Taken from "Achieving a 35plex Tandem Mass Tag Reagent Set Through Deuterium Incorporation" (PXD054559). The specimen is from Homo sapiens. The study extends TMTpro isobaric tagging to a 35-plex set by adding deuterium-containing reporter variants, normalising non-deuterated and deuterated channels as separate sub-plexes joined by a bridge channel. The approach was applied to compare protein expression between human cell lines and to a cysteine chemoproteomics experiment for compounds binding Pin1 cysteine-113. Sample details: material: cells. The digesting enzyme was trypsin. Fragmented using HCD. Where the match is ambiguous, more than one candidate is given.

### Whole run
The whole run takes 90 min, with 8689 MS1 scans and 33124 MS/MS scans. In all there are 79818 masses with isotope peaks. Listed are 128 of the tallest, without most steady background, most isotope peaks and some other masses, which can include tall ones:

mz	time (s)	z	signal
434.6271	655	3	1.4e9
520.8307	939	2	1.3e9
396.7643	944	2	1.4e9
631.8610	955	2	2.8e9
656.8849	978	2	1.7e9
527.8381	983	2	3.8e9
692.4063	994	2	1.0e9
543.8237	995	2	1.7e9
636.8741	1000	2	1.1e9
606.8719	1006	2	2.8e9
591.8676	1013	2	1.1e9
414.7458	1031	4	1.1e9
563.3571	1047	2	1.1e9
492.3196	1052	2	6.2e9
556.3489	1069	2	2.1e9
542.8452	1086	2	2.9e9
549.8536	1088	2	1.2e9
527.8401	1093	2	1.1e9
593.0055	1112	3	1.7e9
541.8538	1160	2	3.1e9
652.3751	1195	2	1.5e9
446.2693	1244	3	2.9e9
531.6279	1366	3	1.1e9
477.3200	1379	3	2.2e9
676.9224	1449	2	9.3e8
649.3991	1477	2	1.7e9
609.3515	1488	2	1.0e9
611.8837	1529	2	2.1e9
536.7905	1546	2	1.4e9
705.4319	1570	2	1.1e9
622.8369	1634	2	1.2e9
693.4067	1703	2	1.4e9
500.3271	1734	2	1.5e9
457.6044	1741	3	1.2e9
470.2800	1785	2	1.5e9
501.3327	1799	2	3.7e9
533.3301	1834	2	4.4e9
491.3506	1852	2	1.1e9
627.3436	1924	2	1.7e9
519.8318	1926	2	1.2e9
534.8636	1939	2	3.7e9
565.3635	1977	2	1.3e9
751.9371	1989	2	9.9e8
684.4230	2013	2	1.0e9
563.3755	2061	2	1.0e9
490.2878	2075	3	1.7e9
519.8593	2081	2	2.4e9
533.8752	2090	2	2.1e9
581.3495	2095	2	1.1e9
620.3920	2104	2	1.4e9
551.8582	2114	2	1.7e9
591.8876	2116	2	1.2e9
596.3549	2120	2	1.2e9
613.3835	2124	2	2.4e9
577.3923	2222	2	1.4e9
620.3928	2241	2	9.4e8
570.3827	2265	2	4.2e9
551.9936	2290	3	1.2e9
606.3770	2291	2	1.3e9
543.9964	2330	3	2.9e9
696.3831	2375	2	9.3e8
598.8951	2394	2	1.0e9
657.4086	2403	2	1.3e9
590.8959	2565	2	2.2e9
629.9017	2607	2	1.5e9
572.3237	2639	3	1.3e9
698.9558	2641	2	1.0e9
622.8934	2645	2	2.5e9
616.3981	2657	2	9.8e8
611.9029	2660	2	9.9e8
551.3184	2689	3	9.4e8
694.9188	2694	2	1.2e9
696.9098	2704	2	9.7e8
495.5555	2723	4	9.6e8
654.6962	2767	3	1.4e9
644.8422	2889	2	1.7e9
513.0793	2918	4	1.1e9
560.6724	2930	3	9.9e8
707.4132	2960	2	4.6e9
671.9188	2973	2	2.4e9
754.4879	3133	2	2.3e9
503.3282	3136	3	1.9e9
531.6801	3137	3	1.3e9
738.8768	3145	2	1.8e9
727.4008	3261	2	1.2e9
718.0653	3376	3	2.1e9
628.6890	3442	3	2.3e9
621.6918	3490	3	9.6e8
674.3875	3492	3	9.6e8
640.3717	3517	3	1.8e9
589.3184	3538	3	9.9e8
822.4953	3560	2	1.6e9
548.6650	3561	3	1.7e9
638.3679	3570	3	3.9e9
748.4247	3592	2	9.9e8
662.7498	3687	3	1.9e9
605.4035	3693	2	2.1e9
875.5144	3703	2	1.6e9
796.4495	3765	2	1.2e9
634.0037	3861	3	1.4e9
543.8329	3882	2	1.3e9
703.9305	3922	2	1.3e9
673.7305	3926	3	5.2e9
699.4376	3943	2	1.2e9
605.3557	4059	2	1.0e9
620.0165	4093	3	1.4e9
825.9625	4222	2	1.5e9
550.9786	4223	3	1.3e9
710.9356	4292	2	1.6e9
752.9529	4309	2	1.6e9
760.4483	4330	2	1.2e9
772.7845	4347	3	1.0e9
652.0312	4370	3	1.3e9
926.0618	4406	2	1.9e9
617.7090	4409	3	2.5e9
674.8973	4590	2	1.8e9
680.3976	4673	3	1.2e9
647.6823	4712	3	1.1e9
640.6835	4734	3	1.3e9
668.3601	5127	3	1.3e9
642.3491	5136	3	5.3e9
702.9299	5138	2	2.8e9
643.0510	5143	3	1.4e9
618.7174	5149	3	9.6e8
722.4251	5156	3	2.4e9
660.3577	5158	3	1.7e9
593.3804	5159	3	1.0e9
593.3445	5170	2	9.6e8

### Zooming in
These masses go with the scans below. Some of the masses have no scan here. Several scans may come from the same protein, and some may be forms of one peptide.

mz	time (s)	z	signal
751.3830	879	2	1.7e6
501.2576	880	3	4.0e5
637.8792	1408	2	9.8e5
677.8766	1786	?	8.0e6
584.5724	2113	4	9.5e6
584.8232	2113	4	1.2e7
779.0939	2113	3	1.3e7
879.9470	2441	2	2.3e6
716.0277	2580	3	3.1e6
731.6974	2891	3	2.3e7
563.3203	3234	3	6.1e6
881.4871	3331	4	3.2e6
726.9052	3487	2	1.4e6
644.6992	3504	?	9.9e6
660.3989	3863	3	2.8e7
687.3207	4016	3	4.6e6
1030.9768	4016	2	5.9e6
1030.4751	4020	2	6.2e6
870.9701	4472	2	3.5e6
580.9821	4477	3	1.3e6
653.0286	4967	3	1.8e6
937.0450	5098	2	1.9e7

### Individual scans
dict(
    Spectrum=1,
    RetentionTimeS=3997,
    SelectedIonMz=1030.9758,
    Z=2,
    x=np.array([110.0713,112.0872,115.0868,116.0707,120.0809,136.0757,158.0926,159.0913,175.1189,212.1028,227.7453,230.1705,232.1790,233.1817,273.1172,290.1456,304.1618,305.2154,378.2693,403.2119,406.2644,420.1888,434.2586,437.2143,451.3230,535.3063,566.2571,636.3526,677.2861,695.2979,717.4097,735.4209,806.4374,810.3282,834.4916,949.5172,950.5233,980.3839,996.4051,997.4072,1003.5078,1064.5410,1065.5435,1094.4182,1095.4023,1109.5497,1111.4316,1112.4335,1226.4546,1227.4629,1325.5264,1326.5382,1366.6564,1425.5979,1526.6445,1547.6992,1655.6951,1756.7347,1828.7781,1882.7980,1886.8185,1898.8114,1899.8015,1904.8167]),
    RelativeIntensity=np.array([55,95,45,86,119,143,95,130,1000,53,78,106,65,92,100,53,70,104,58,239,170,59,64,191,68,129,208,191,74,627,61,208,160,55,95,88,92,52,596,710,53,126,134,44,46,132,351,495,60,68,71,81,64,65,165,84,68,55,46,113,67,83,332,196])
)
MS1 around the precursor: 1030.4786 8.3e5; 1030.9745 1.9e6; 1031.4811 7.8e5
Rank 1: [+304.2071]-TETVVDDWDEEFDR isolated at M+1 (99%)
Labelled peaks: 112.0872 is immonium R-NH3, 120.0809 is immonium F, 158.0926 is y1-NH3, 159.0913 is immonium W, 175.1189 is y1, 273.1172 is y2-NH3, 290.1456 is y2, 305.2154 is intact tag, 378.2693 is a1, 406.2644 is b1, 420.1888 is y3-NH3, 437.2143 is y3, 535.3063 is b2, 566.2571 is y4, 636.3526 is b3, 677.2861 is y5-H2O, 695.2979 is y5, 717.4097 is b4-H2O, 735.4209 is b4, 810.3282 is y6, 834.4916 is b5, 949.5172 is b6, 950.5233 is b6 isotope, 996.4051 is y7, 997.4072 is y7 isotope, 1064.5410 is b7, 1065.5435 is b7 isotope, 1111.4316 is y8, 1112.4335 is y8 isotope, 1226.4546 is y9, 1227.4629 is y9 isotope, 1325.5264 is y10, 1326.5382 is y10 isotope

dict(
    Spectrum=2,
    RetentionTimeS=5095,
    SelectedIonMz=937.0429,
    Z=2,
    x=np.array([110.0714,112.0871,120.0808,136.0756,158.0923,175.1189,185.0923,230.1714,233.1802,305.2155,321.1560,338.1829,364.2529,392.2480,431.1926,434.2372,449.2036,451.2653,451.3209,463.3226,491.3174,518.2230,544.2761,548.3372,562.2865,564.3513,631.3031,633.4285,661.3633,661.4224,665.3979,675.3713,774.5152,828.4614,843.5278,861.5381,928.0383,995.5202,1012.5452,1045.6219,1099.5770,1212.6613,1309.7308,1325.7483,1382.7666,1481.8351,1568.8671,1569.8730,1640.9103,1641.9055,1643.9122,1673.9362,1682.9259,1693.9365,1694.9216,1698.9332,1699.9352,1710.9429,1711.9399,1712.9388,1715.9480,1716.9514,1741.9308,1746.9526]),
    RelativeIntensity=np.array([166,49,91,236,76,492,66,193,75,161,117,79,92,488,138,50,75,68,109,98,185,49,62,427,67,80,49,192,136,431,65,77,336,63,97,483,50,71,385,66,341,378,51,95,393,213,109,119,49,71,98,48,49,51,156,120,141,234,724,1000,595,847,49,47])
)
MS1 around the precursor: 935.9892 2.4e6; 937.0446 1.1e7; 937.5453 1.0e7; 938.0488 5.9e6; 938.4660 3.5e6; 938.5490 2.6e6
Rank 1: [+304.2071]-SVGILSPSYTLLYR (99%)
Labelled peaks: 112.0871 is immonium R-NH3, 136.0756 is immonium Y, 158.0923 is y1-NH3, 175.1189 is y1, 185.0923 is int(SP), 305.2155 is intact tag, 321.1560 is y2-NH3, 338.1829 is y2, 364.2529 is a1, 392.2480 is b1, 434.2372 is y3-NH3, 449.2036 is int(PSYT), 451.2653 is y3, 463.3226 is a2, 491.3174 is b2, 548.3372 is b3, 562.2865 is int(PSYTL), 564.3513 is y4, 633.4285 is a4, 661.4224 is b4, 665.3979 is y5, 675.3713 is int(PSYTLL), 828.4614 is y6, 843.5278 is b6-H2O, 861.5381 is b6, 928.0383 is parent-H2O++, 995.5202 is y8-NH3, 1012.5452 is y8, 1045.6219 is b8, 1099.5770 is y9, 1212.6613 is y10, 1309.7308 is b10, 1325.7483 is y11, 1382.7666 is y12, 1481.8351 is y13

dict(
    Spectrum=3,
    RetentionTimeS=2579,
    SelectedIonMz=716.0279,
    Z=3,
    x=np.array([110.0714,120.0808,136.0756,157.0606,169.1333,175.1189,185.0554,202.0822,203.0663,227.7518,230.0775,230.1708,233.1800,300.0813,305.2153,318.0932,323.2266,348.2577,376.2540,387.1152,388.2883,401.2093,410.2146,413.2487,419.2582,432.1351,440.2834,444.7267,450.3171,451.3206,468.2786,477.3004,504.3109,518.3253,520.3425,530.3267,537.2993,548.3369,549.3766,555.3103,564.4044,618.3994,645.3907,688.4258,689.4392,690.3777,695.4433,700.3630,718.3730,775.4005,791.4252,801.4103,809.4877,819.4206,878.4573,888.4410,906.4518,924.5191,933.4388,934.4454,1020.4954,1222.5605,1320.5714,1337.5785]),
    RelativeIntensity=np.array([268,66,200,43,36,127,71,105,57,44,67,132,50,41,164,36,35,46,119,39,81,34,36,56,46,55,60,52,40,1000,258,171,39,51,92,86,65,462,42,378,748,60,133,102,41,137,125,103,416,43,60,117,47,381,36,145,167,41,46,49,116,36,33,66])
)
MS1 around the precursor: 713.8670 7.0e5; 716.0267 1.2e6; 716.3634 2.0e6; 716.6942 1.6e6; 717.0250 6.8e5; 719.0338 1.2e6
Rank 1: [+304.2071]-YSYTSNSDDNMLK[+304.2071] (99%)
Labelled peaks: 136.0756 is immonium Y, 185.0554 is int(SD-H2O), 202.0822 is int(SN), 203.0663 is int(SD), 230.0775 is int(DN), 300.0813 is int(SDD-H2O), 305.2153 is intact tag, 318.0932 is int(SDD), 432.1351 is int(NSDD), 440.2834 is a1, 451.3206 is y1, 468.2786 is b1, 537.2993 is b2-H2O, 555.3103 is b2, 564.4044 is y2, 690.3777 is a3, 695.4433 is y3, 700.3630 is b3-H2O, 718.3730 is b3, 791.4252 is a4, 801.4103 is b4-H2O, 809.4877 is y4, 819.4206 is b4, 878.4573 is a5, 888.4410 is b5-H2O, 906.4518 is b5, 924.5191 is y5, 1020.4954 is b6, 1222.5605 is b8, 1337.5785 is b9

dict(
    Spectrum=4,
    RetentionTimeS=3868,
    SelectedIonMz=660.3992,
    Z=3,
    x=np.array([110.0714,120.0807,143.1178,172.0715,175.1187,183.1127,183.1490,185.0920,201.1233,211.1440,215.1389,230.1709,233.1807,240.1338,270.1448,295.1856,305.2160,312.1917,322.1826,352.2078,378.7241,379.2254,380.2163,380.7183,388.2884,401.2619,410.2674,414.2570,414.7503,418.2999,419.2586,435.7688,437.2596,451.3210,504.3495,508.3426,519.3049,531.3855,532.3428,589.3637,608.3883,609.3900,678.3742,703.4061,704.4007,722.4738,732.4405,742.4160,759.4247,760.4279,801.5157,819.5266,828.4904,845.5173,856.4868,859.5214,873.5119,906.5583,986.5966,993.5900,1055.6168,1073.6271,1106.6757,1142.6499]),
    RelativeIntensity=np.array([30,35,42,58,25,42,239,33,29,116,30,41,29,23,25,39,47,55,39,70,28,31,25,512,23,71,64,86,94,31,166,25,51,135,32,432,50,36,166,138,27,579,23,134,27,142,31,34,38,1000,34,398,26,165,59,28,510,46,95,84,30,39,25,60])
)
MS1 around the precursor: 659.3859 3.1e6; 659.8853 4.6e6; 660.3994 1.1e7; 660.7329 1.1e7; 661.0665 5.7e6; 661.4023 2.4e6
Rank 1: [+304.2071]-NIGNGIISSPLTGK[+304.2071] (99%)
Labelled peaks: 172.0715 is int(GN), 183.1127 is int(IS-H2O), 183.1490 is int(PL-CO), 185.0920 is int(SP), 201.1233 is int(IS), 211.1440 is int(PL), 215.1389 is int(LT), 305.2160 is intact tag, 312.1917 is int(PLT), 401.2619 is y5-H2O++, 410.2674 is y5++, 419.2586 is b1, 451.3210 is y1, 504.3495 is a2, 508.3426 is y2, 532.3428 is b2, 589.3637 is b3, 609.3900 is y3, 703.4061 is b4, 722.4738 is y4, 742.4160 is b5-H2O, 760.4279 is b5, 801.5157 is y5-H2O, 819.5266 is y5, 845.5173 is a6, 856.4868 is b6-NH3, 873.5119 is b6, 906.5583 is y6, 986.5966 is b7, 993.5900 is y7, 1055.6168 is b8-H2O, 1073.6271 is b8, 1106.6757 is y8, 1142.6499 is b9-H2O

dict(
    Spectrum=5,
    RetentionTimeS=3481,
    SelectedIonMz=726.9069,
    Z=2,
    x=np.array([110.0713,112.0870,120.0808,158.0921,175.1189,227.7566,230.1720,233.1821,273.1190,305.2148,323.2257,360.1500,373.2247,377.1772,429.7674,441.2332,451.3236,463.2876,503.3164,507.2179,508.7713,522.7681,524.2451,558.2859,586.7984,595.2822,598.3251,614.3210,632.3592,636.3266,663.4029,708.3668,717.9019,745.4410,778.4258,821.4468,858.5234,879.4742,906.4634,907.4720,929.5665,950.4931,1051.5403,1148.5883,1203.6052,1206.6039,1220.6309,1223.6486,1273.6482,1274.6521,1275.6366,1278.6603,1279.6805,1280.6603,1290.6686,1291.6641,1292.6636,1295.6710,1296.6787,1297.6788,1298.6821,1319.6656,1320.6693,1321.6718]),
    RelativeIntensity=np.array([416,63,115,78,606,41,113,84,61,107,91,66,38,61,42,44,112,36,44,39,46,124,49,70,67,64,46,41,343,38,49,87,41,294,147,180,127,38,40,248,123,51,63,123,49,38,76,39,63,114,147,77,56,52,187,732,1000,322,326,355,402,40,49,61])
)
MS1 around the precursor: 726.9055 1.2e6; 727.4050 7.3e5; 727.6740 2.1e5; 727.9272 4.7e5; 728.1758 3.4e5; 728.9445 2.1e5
Rank 1: [+304.2071]-PTEIIAFSDR (99%)
Labelled peaks: 112.0870 is immonium R-NH3, 120.0808 is immonium F, 158.0921 is y1-NH3, 175.1189 is y1, 273.1190 is y2-NH3, 305.2148 is intact tag, 360.1500 is y3-NH3, 377.1772 is y3, 503.3164 is b2, 507.2179 is y4-NH3, 524.2451 is y4, 595.2822 is y5, 632.3592 is b3, 708.3668 is y6, 717.9019 is parent-H2O++, 745.4410 is b4, 821.4468 is y7, 858.5234 is b5, 929.5665 is b6, 950.4931 is y8, 1051.5403 is y9

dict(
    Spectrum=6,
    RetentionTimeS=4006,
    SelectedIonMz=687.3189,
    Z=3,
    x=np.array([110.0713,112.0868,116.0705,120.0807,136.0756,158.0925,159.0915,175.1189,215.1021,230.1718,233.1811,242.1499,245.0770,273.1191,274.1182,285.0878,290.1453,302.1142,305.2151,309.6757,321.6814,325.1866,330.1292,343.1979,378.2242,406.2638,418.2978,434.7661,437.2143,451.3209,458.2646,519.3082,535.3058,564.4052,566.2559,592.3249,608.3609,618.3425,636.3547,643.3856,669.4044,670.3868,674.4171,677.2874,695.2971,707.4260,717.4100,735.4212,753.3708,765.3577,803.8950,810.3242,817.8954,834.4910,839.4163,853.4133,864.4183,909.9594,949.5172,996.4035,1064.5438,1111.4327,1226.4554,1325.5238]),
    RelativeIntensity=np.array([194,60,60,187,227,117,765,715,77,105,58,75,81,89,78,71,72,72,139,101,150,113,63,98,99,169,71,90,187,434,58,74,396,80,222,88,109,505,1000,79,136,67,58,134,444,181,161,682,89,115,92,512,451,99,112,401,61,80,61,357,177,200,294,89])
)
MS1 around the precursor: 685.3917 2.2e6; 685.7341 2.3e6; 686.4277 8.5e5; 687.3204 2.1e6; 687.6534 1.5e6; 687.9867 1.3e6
Rank 1: [+304.2071]-TETVVDDWDEEFDR (99%)
Labelled peaks: 112.0868 is immonium R-NH3, 120.0807 is immonium F, 158.0925 is y1-NH3, 159.0915 is immonium W, 175.1189 is y1, 215.1021 is int(VD), 245.0770 is int(DE), 273.1191 is y2-NH3, 274.1182 is int(DW-CO), 290.1453 is y2, 302.1142 is int(DW), 305.2151 is intact tag, 330.1292 is int(VDD), 406.2638 is b1, 437.2143 is y3, 535.3058 is b2, 566.2559 is y4, 608.3609 is a3, 618.3425 is b3-H2O, 636.3547 is b3, 677.2874 is y5-H2O, 695.2971 is y5, 707.4260 is a4, 717.4100 is b4-H2O, 735.4212 is b4, 810.3242 is y6, 834.4910 is b5, 949.5172 is b6, 996.4035 is y7, 1064.5438 is b7, 1111.4327 is y8, 1226.4554 is y9, 1325.5238 is y10

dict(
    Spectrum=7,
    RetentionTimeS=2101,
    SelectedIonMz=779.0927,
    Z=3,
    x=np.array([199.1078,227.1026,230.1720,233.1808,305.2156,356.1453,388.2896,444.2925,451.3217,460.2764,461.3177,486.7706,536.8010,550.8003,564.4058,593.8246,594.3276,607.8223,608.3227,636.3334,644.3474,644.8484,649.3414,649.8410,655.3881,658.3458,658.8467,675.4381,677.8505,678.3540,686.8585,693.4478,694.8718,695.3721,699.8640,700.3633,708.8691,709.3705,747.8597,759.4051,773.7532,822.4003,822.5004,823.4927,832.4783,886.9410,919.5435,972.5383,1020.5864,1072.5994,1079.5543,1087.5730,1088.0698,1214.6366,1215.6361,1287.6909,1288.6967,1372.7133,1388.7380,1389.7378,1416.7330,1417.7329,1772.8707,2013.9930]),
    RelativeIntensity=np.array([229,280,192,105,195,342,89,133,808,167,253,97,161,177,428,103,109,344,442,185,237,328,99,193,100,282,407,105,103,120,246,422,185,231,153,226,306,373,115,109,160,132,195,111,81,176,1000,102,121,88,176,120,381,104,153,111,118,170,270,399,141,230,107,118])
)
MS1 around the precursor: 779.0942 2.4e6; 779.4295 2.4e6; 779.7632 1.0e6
Rank 1: [+304.2071]-RPNWNQNTTPEELK[+304.2071] (99%)
Labelled peaks: 199.1078 is int(TP), 227.1026 is int(PE), 305.2156 is intact tag, 356.1453 is int(PEE), 451.3217 is y1, 460.2764 is y5++, 461.3177 is b1, 486.7706 is b5++, 550.8003 is b6++, 564.4058 is y2, 607.8223 is b7++, 608.3227 is b7++ isotope, 649.3414 is b8-H2O++, 655.3881 is b3-NH3, 658.3458 is b8++, 658.8467 is b8++ isotope, 675.4381 is y3-H2O, 693.4478 is y3, 699.8640 is b9-H2O++, 700.3633 is b9-NH3++, 708.8691 is b9++, 709.3705 is b9++ isotope, 919.5435 is y5, 972.5383 is b5, 1020.5864 is y6, 1214.6366 is b7, 1215.6361 is b7 isotope, 1388.7380 is a9, 1389.7378 is a9 isotope, 1416.7330 is b9, 1417.7329 is b9 isotope

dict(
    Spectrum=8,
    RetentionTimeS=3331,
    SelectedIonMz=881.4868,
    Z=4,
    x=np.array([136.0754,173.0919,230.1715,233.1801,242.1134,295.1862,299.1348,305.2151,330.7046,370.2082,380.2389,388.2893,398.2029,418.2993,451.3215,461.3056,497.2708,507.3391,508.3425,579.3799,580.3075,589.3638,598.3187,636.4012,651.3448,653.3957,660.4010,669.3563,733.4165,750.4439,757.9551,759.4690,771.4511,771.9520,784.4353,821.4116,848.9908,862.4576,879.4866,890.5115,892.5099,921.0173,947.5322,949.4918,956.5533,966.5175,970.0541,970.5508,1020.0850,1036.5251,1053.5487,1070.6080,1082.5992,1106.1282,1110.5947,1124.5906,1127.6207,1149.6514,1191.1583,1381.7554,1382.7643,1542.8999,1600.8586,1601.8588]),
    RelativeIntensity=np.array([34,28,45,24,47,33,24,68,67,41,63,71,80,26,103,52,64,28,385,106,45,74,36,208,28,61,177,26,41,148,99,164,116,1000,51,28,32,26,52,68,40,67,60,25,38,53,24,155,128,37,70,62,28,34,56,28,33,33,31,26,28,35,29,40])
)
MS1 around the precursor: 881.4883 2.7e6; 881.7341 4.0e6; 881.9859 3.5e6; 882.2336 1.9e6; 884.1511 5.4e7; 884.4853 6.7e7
Rank 1: [+304.2071]-GVQAVMGYK[+304.2071]PGSGVVTASTASSENGAGK[+304.2071] (99%)
Labelled peaks: 136.0754 is immonium Y, 173.0919 is int(TA), 242.1134 is int(PGS), 299.1348 is int(PGSG), 305.2151 is intact tag, 398.2029 is int(PGSGV), 451.3215 is y1, 461.3056 is b2, 497.2708 is int(PGSGVV), 508.3425 is y2, 579.3799 is y3, 589.3638 is b3, 636.4012 is y4, 653.3957 is int(GYK[+304.2071]), 660.4010 is b4, 733.4165 is y5-NH3, 750.4439 is y5, 759.4690 is b5, 771.9520 is b9++, 784.4353 is int(MGYK[+304.2071]), 848.9908 is b11++, 862.4576 is y6-NH3, 879.4866 is y6, 890.5115 is b6, 892.5099 is b12++, 921.0173 is b13++, 947.5322 is b7, 949.4918 is y7-NH3, 966.5175 is y7, 970.5508 is b14++, 1020.0850 is b15++, 1036.5251 is y8-NH3, 1053.5487 is y8, 1070.6080 is b16++, 1082.5992 is a8, 1106.1282 is b17++, 1110.5947 is b8, 1124.5906 is y9, 1149.6514 is b18++, 1191.1583 is b19-H2O++, 1542.8999 is b9

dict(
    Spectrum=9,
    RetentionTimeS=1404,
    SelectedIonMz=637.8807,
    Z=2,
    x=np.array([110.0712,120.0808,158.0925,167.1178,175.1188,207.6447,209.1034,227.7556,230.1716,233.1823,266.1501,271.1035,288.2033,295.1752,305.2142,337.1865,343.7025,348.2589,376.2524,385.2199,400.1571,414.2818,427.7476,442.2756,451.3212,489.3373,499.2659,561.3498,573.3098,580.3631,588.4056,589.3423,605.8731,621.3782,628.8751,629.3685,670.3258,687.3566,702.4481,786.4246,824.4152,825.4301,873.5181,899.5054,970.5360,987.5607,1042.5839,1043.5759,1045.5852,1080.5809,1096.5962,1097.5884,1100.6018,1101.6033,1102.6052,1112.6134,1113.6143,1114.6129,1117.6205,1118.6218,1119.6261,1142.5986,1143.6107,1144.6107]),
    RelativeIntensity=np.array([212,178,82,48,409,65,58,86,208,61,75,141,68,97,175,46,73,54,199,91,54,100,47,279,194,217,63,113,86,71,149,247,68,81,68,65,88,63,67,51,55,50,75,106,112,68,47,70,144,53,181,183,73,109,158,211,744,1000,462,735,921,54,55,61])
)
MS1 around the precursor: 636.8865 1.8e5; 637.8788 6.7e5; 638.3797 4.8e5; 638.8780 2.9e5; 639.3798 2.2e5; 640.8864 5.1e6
Rank 1: [+304.2071]-ALVNGNNIR (99%)
Labelled peaks: 158.0925 is y1-NH3, 175.1188 is y1, 288.2033 is y2, 305.2142 is intact tag, 348.2589 is a1, 376.2524 is b1, 385.2199 is y3-NH3, 400.1571 is int(NGNN), 489.3373 is b2, 499.2659 is y4-NH3, 573.3098 is y5, 588.4056 is b3, 628.8751 is parent-H2O++, 629.3685 is parent-NH3++, 670.3258 is y6-NH3, 687.3566 is y6, 702.4481 is b4, 786.4246 is y7, 873.5181 is b6, 899.5054 is y8, 970.5360 is b7-NH3, 987.5607 is b7

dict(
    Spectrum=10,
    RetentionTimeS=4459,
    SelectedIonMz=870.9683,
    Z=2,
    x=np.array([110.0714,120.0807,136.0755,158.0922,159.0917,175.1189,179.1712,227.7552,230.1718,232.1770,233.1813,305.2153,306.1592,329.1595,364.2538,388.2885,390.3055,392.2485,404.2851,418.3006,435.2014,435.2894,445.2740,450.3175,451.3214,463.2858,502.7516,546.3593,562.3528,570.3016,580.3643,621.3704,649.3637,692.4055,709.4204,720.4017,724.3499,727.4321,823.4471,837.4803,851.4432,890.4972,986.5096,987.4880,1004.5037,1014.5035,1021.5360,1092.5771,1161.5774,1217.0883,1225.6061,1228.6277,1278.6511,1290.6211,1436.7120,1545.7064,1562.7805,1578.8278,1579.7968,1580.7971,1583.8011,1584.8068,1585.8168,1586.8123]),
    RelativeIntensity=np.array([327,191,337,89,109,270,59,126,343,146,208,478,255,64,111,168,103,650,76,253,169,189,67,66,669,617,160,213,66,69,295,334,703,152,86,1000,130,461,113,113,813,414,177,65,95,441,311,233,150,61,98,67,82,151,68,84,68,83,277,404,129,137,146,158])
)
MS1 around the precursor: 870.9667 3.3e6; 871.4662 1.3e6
Rank 1: [+304.2071]-SAWAMYFEK[+304.2071] (99%)
Labelled peaks: 120.0807 is immonium F, 136.0755 is immonium Y, 159.0917 is immonium W, 305.2153 is intact tag, 329.1595 is int(AWA), 364.2538 is a1, 392.2485 is b1, 435.2894 is a2, 445.2740 is b2-H2O, 451.3214 is y1, 463.2858 is b2, 562.3528 is y2-H2O, 580.3643 is y2, 621.3704 is a3, 649.3637 is b3, 692.4055 is a4, 709.4204 is y3-H2O, 720.4017 is b4, 727.4321 is y3, 823.4471 is a5, 851.4432 is b5, 890.4972 is y4, 986.5096 is a6, 1004.5037 is y5-NH3, 1014.5035 is b6, 1021.5360 is y5, 1092.5771 is y6, 1161.5774 is b7, 1278.6511 is y7, 1290.6211 is b8

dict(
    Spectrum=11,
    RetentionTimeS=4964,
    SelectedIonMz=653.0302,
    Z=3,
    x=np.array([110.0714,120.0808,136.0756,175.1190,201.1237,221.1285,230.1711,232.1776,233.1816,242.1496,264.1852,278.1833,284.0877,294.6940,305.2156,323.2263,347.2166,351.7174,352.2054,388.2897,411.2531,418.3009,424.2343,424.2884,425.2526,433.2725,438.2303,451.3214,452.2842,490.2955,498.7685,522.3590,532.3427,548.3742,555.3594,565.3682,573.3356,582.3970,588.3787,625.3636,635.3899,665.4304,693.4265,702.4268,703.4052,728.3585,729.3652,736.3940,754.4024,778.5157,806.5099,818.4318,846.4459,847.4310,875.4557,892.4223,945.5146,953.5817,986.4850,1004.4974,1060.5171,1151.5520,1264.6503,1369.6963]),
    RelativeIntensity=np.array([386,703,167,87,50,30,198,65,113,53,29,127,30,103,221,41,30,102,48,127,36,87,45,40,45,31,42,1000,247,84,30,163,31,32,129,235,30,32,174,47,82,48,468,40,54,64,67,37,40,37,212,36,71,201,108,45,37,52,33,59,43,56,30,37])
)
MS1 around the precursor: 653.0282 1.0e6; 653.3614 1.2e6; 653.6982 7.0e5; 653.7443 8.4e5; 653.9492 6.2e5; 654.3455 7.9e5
Rank 1: [+304.2071]-FLQLFEGDDHK[+304.2071] (99%)
Labelled peaks: 110.0714 is immonium H, 120.0808 is immonium F, 242.1496 is int(LQ), 294.6940 is y2++, 305.2156 is intact tag, 352.2054 is y3++, 424.2884 is a1, 438.2303 is y5++, 451.3214 is y1, 452.2842 is b1, 565.3682 is b2, 588.3787 is y2, 665.4304 is a3, 693.4265 is b3, 703.4052 is y3, 778.5157 is a4, 806.5099 is b4, 818.4318 is y4, 875.4557 is y5, 953.5817 is b5, 986.4850 is y6-H2O, 1004.4974 is y6, 1264.6503 is y8, 1369.6963 is b9

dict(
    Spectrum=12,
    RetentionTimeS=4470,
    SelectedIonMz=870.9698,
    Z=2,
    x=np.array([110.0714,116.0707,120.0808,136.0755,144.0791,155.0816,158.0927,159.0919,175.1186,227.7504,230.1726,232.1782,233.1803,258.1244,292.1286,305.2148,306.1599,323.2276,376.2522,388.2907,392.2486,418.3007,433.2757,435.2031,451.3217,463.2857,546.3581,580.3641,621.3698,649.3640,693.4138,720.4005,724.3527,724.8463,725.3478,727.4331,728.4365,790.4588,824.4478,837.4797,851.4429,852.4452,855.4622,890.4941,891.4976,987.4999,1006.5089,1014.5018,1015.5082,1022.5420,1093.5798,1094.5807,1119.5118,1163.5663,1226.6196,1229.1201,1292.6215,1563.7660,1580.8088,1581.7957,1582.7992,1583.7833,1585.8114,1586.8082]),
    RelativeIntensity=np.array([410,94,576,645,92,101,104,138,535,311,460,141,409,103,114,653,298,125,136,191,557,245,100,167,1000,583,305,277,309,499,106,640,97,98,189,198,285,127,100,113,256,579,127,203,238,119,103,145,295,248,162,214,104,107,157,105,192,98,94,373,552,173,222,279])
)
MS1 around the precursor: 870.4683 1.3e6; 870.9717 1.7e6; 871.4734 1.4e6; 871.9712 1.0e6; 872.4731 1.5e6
Same precursor as scan 10 and at about the same time. Recurring here: scan 10's b3, b4, b5, b6, y1, y2, y3 and y4.
Rank 1: [+304.2071]-SAWAMYFEK[+304.2071] (99%)
Labelled peaks: 120.0808 is immonium F, 136.0755 is immonium Y, 159.0919 is immonium W, 305.2148 is intact tag, 392.2486 is b1, 451.3217 is y1, 463.2857 is b2, 580.3641 is y2, 621.3698 is a3, 649.3640 is b3, 720.4005 is b4, 727.4331 is y3, 851.4429 is b5, 890.4941 is y4, 1014.5018 is b6

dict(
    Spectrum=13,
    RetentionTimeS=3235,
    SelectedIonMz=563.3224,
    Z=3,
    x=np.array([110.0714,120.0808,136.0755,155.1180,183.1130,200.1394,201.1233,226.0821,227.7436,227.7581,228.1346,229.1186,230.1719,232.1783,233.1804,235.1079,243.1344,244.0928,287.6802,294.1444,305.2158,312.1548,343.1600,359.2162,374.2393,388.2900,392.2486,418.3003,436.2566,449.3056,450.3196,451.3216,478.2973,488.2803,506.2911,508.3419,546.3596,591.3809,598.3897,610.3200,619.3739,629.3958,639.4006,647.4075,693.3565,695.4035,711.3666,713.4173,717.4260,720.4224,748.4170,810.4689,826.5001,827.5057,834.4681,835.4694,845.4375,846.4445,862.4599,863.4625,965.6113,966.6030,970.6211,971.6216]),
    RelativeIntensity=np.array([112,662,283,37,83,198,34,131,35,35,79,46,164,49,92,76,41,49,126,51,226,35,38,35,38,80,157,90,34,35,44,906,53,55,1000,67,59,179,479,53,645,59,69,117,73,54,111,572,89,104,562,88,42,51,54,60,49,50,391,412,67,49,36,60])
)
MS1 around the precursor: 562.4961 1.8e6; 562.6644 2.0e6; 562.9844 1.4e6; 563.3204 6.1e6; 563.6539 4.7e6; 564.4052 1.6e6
Rank 1: [+304.2071]-SNLENIDFK[+304.2071] (99%)
Labelled peaks: 120.0808 is immonium F, 200.1394 is int(NL-CO), 201.1233 is int(ID-CO), 226.0821 is int(EN-H2O), 228.1346 is int(NL), 229.1186 is int(ID), 243.1344 is int(LE), 244.0928 is int(EN), 305.2158 is intact tag, 343.1600 is int(NID), 392.2486 is b1, 451.3216 is y1, 478.2973 is a2, 488.2803 is b2-H2O, 506.2911 is b2, 591.3809 is a3, 598.3897 is y2, 619.3739 is b3, 695.4035 is y3-H2O, 713.4173 is y3, 720.4224 is a4, 748.4170 is b4, 826.5001 is y4, 834.4681 is a5, 845.4375 is b5-NH3, 846.4445 is b5-NH3 isotope, 862.4599 is b5, 863.4625 is b5 isotope

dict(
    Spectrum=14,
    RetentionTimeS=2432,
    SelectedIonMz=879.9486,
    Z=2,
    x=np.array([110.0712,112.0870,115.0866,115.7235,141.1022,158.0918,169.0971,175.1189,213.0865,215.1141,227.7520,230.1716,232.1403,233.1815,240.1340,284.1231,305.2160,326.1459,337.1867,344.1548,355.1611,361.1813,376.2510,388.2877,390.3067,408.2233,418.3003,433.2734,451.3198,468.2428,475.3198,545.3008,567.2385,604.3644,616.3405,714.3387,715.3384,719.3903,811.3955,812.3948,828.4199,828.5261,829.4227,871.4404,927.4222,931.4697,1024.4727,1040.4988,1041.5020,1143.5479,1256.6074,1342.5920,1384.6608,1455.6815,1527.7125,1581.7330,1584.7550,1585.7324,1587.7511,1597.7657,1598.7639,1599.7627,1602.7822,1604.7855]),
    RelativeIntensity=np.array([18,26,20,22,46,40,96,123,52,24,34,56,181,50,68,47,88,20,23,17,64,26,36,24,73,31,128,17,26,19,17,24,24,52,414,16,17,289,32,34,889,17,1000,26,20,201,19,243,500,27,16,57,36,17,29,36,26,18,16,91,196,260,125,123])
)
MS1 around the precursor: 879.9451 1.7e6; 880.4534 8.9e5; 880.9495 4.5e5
Rank 1: [+304.2071]-LGEDPDPDAAIEGR (99%)
Labelled peaks: 112.0870 is immonium R-NH3, 158.0918 is y1-NH3, 175.1189 is y1, 213.0865 is int(DP), 215.1141 is y2-NH3, 232.1403 is y2, 284.1231 is int(PDA), 305.2160 is intact tag, 344.1548 is y3-NH3, 355.1611 is int(PDAA), 361.1813 is y3, 390.3067 is a1, 418.3003 is b1, 468.2428 is int(PDAAI), 475.3198 is b2, 545.3008 is y5, 567.2385 is int(PDPDAA), 604.3644 is b3, 616.3405 is y6, 714.3387 is y7-NH3, 719.3903 is b4, 811.3955 is y8-NH3, 828.4199 is y8, 931.4697 is b6, 1040.4988 is y10, 1143.5479 is b8

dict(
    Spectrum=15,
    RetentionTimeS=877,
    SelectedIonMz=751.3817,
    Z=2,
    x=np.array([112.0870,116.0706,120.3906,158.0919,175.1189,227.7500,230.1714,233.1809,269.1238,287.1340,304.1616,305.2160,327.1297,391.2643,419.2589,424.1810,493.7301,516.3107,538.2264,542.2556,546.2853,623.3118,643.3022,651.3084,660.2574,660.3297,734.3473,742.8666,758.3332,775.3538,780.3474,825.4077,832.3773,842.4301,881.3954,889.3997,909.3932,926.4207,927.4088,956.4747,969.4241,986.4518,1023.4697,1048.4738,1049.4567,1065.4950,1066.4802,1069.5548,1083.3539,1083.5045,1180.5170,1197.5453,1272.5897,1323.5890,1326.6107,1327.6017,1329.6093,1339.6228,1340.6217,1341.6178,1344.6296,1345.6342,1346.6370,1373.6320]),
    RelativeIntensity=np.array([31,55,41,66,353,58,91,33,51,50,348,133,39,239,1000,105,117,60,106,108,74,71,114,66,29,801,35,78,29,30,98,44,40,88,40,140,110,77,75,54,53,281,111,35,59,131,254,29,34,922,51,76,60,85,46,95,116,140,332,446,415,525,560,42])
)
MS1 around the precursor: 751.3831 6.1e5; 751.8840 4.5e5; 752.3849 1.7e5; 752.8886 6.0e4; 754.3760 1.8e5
Rank 1: [+304.2071]-NPPGGDNLEER (99%)
Labelled peaks: 112.0870 is immonium R-NH3, 158.0919 is y1-NH3, 175.1189 is y1, 287.1340 is y2-NH3, 304.1616 is y2, 305.2160 is intact tag, 327.1297 is int(PGGD), 391.2643 is a1, 419.2589 is b1, 424.1810 is int(PPGGD), 493.7301 is y9++, 516.3107 is b2, 538.2264 is int(PPGGDN), 542.2556 is y10++, 546.2853 is y4, 643.3022 is y5-NH3, 660.3297 is y5, 742.8666 is parent-NH3++, 758.3332 is y6-NH3, 775.3538 is y6, 825.4077 is b6-NH3, 832.3773 is y7, 842.4301 is b6, 889.3997 is y8, 956.4747 is b7, 969.4241 is y9-NH3, 986.4518 is y9, 1065.4950 is y10-H2O, 1066.4802 is y10-NH3, 1069.5548 is b8, 1083.5045 is y10

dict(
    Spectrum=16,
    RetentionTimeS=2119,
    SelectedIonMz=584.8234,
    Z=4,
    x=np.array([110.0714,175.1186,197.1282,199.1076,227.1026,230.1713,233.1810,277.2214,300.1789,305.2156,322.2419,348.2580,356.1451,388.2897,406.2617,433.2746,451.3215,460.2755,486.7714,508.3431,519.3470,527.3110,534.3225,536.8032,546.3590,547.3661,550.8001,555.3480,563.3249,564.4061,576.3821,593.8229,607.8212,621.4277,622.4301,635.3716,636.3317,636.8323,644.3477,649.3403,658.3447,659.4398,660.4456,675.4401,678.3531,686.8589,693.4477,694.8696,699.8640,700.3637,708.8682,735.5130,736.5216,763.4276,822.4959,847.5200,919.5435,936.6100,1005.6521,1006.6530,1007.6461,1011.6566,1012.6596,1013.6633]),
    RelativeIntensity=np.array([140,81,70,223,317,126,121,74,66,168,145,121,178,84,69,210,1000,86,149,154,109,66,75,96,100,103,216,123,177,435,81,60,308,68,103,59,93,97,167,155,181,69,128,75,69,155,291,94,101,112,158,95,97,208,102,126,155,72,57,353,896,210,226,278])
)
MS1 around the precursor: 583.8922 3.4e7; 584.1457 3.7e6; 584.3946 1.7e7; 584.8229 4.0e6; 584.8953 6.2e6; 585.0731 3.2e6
Rank 1: [+304.2071]-RPNWNQNTTPEELK[+304.2071] isolated at M+1 (99%)
Labelled peaks: 305.2156 is intact tag, 356.1451 is int(PEE), 451.3215 is y1, 460.2755 is y5++, 486.7714 is b5++, 550.8001 is b6++, 564.4061 is y2, 607.8212 is b7++, 649.3403 is b8-H2O++, 658.3447 is b8++, 675.4401 is y3-H2O, 693.4477 is y3, 699.8640 is b9-H2O++, 700.3637 is b9-NH3++, 708.8682 is b9++, 822.4959 is y4, 919.5435 is y5

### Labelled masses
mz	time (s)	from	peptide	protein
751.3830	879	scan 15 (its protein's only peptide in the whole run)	[+304.2071]-NPPGGDNLEER	TMEM30A (rests on one peptide)
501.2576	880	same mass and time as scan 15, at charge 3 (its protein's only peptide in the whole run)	[+304.2071]-NPPGGDNLEER	TMEM30A (rests on one peptide)
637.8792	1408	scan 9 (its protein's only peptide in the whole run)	[+304.2071]-ALVNGNNIR	AP1G1 (rests on one peptide)
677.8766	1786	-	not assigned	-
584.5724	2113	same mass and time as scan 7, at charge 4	[+304.2071]-RPNWNQNTTPEELK[+304.2071]	LSG1
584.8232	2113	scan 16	[+304.2071]-RPNWNQNTTPEELK[+304.2071] isolated at M+1	LSG1
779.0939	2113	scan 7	[+304.2071]-RPNWNQNTTPEELK[+304.2071]	LSG1
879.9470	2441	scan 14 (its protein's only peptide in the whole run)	[+304.2071]-LGEDPDPDAAIEGR	F2 of Bos taurus, a contaminant (rests on one peptide)
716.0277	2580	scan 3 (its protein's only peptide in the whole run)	[+304.2071]-YSYTSNSDDNMLK[+304.2071]	KCTD10 (rests on one peptide)
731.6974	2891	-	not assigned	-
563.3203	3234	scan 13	[+304.2071]-SNLENIDFK[+304.2071]	ADSL
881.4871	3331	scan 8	[+304.2071]-GVQAVMGYK[+304.2071]PGSGVVTASTASSENGAGK[+304.2071]	LSG1
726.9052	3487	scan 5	[+304.2071]-PTEIIAFSDR	PRDX1
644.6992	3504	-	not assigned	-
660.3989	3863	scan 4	[+304.2071]-NIGNGIISSPLTGK[+304.2071]	USP36
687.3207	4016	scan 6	[+304.2071]-TETVVDDWDEEFDR	USP36
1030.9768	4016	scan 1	[+304.2071]-TETVVDDWDEEFDR isolated at M+1	USP36
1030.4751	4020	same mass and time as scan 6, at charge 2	[+304.2071]-TETVVDDWDEEFDR	USP36
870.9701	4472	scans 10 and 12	[+304.2071]-SAWAMYFEK[+304.2071]	LSG1
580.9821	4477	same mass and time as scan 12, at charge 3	[+304.2071]-SAWAMYFEK[+304.2071]	LSG1
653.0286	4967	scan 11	[+304.2071]-FLQLFEGDDHK[+304.2071]	ADSL
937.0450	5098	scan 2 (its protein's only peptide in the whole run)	[+304.2071]-SVGILSPSYTLLYR	DENND11 (rests on one peptide)

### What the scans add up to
- Scans 1, 4 and 6: 2 peptides of Ubiquitin carboxyl-terminal hydrolase 36 (USP36, Q9P275). These scans cover residues 456-469 and 1065-1078 of its 1123 residues.
- Scans 7, 8, 10, 12 and 16: 3 peptides of Large subunit GTPase 1 homolog (LSG1, Q9H089). These scans cover residues 116-129, 223-231 and 608-635 of its 658 residues.
- Scans 11 and 13: 2 peptides of Adenylosuccinate lyase (ADSL, P30566). These scans cover residues 67-75 and 208-218 of its 484 residues.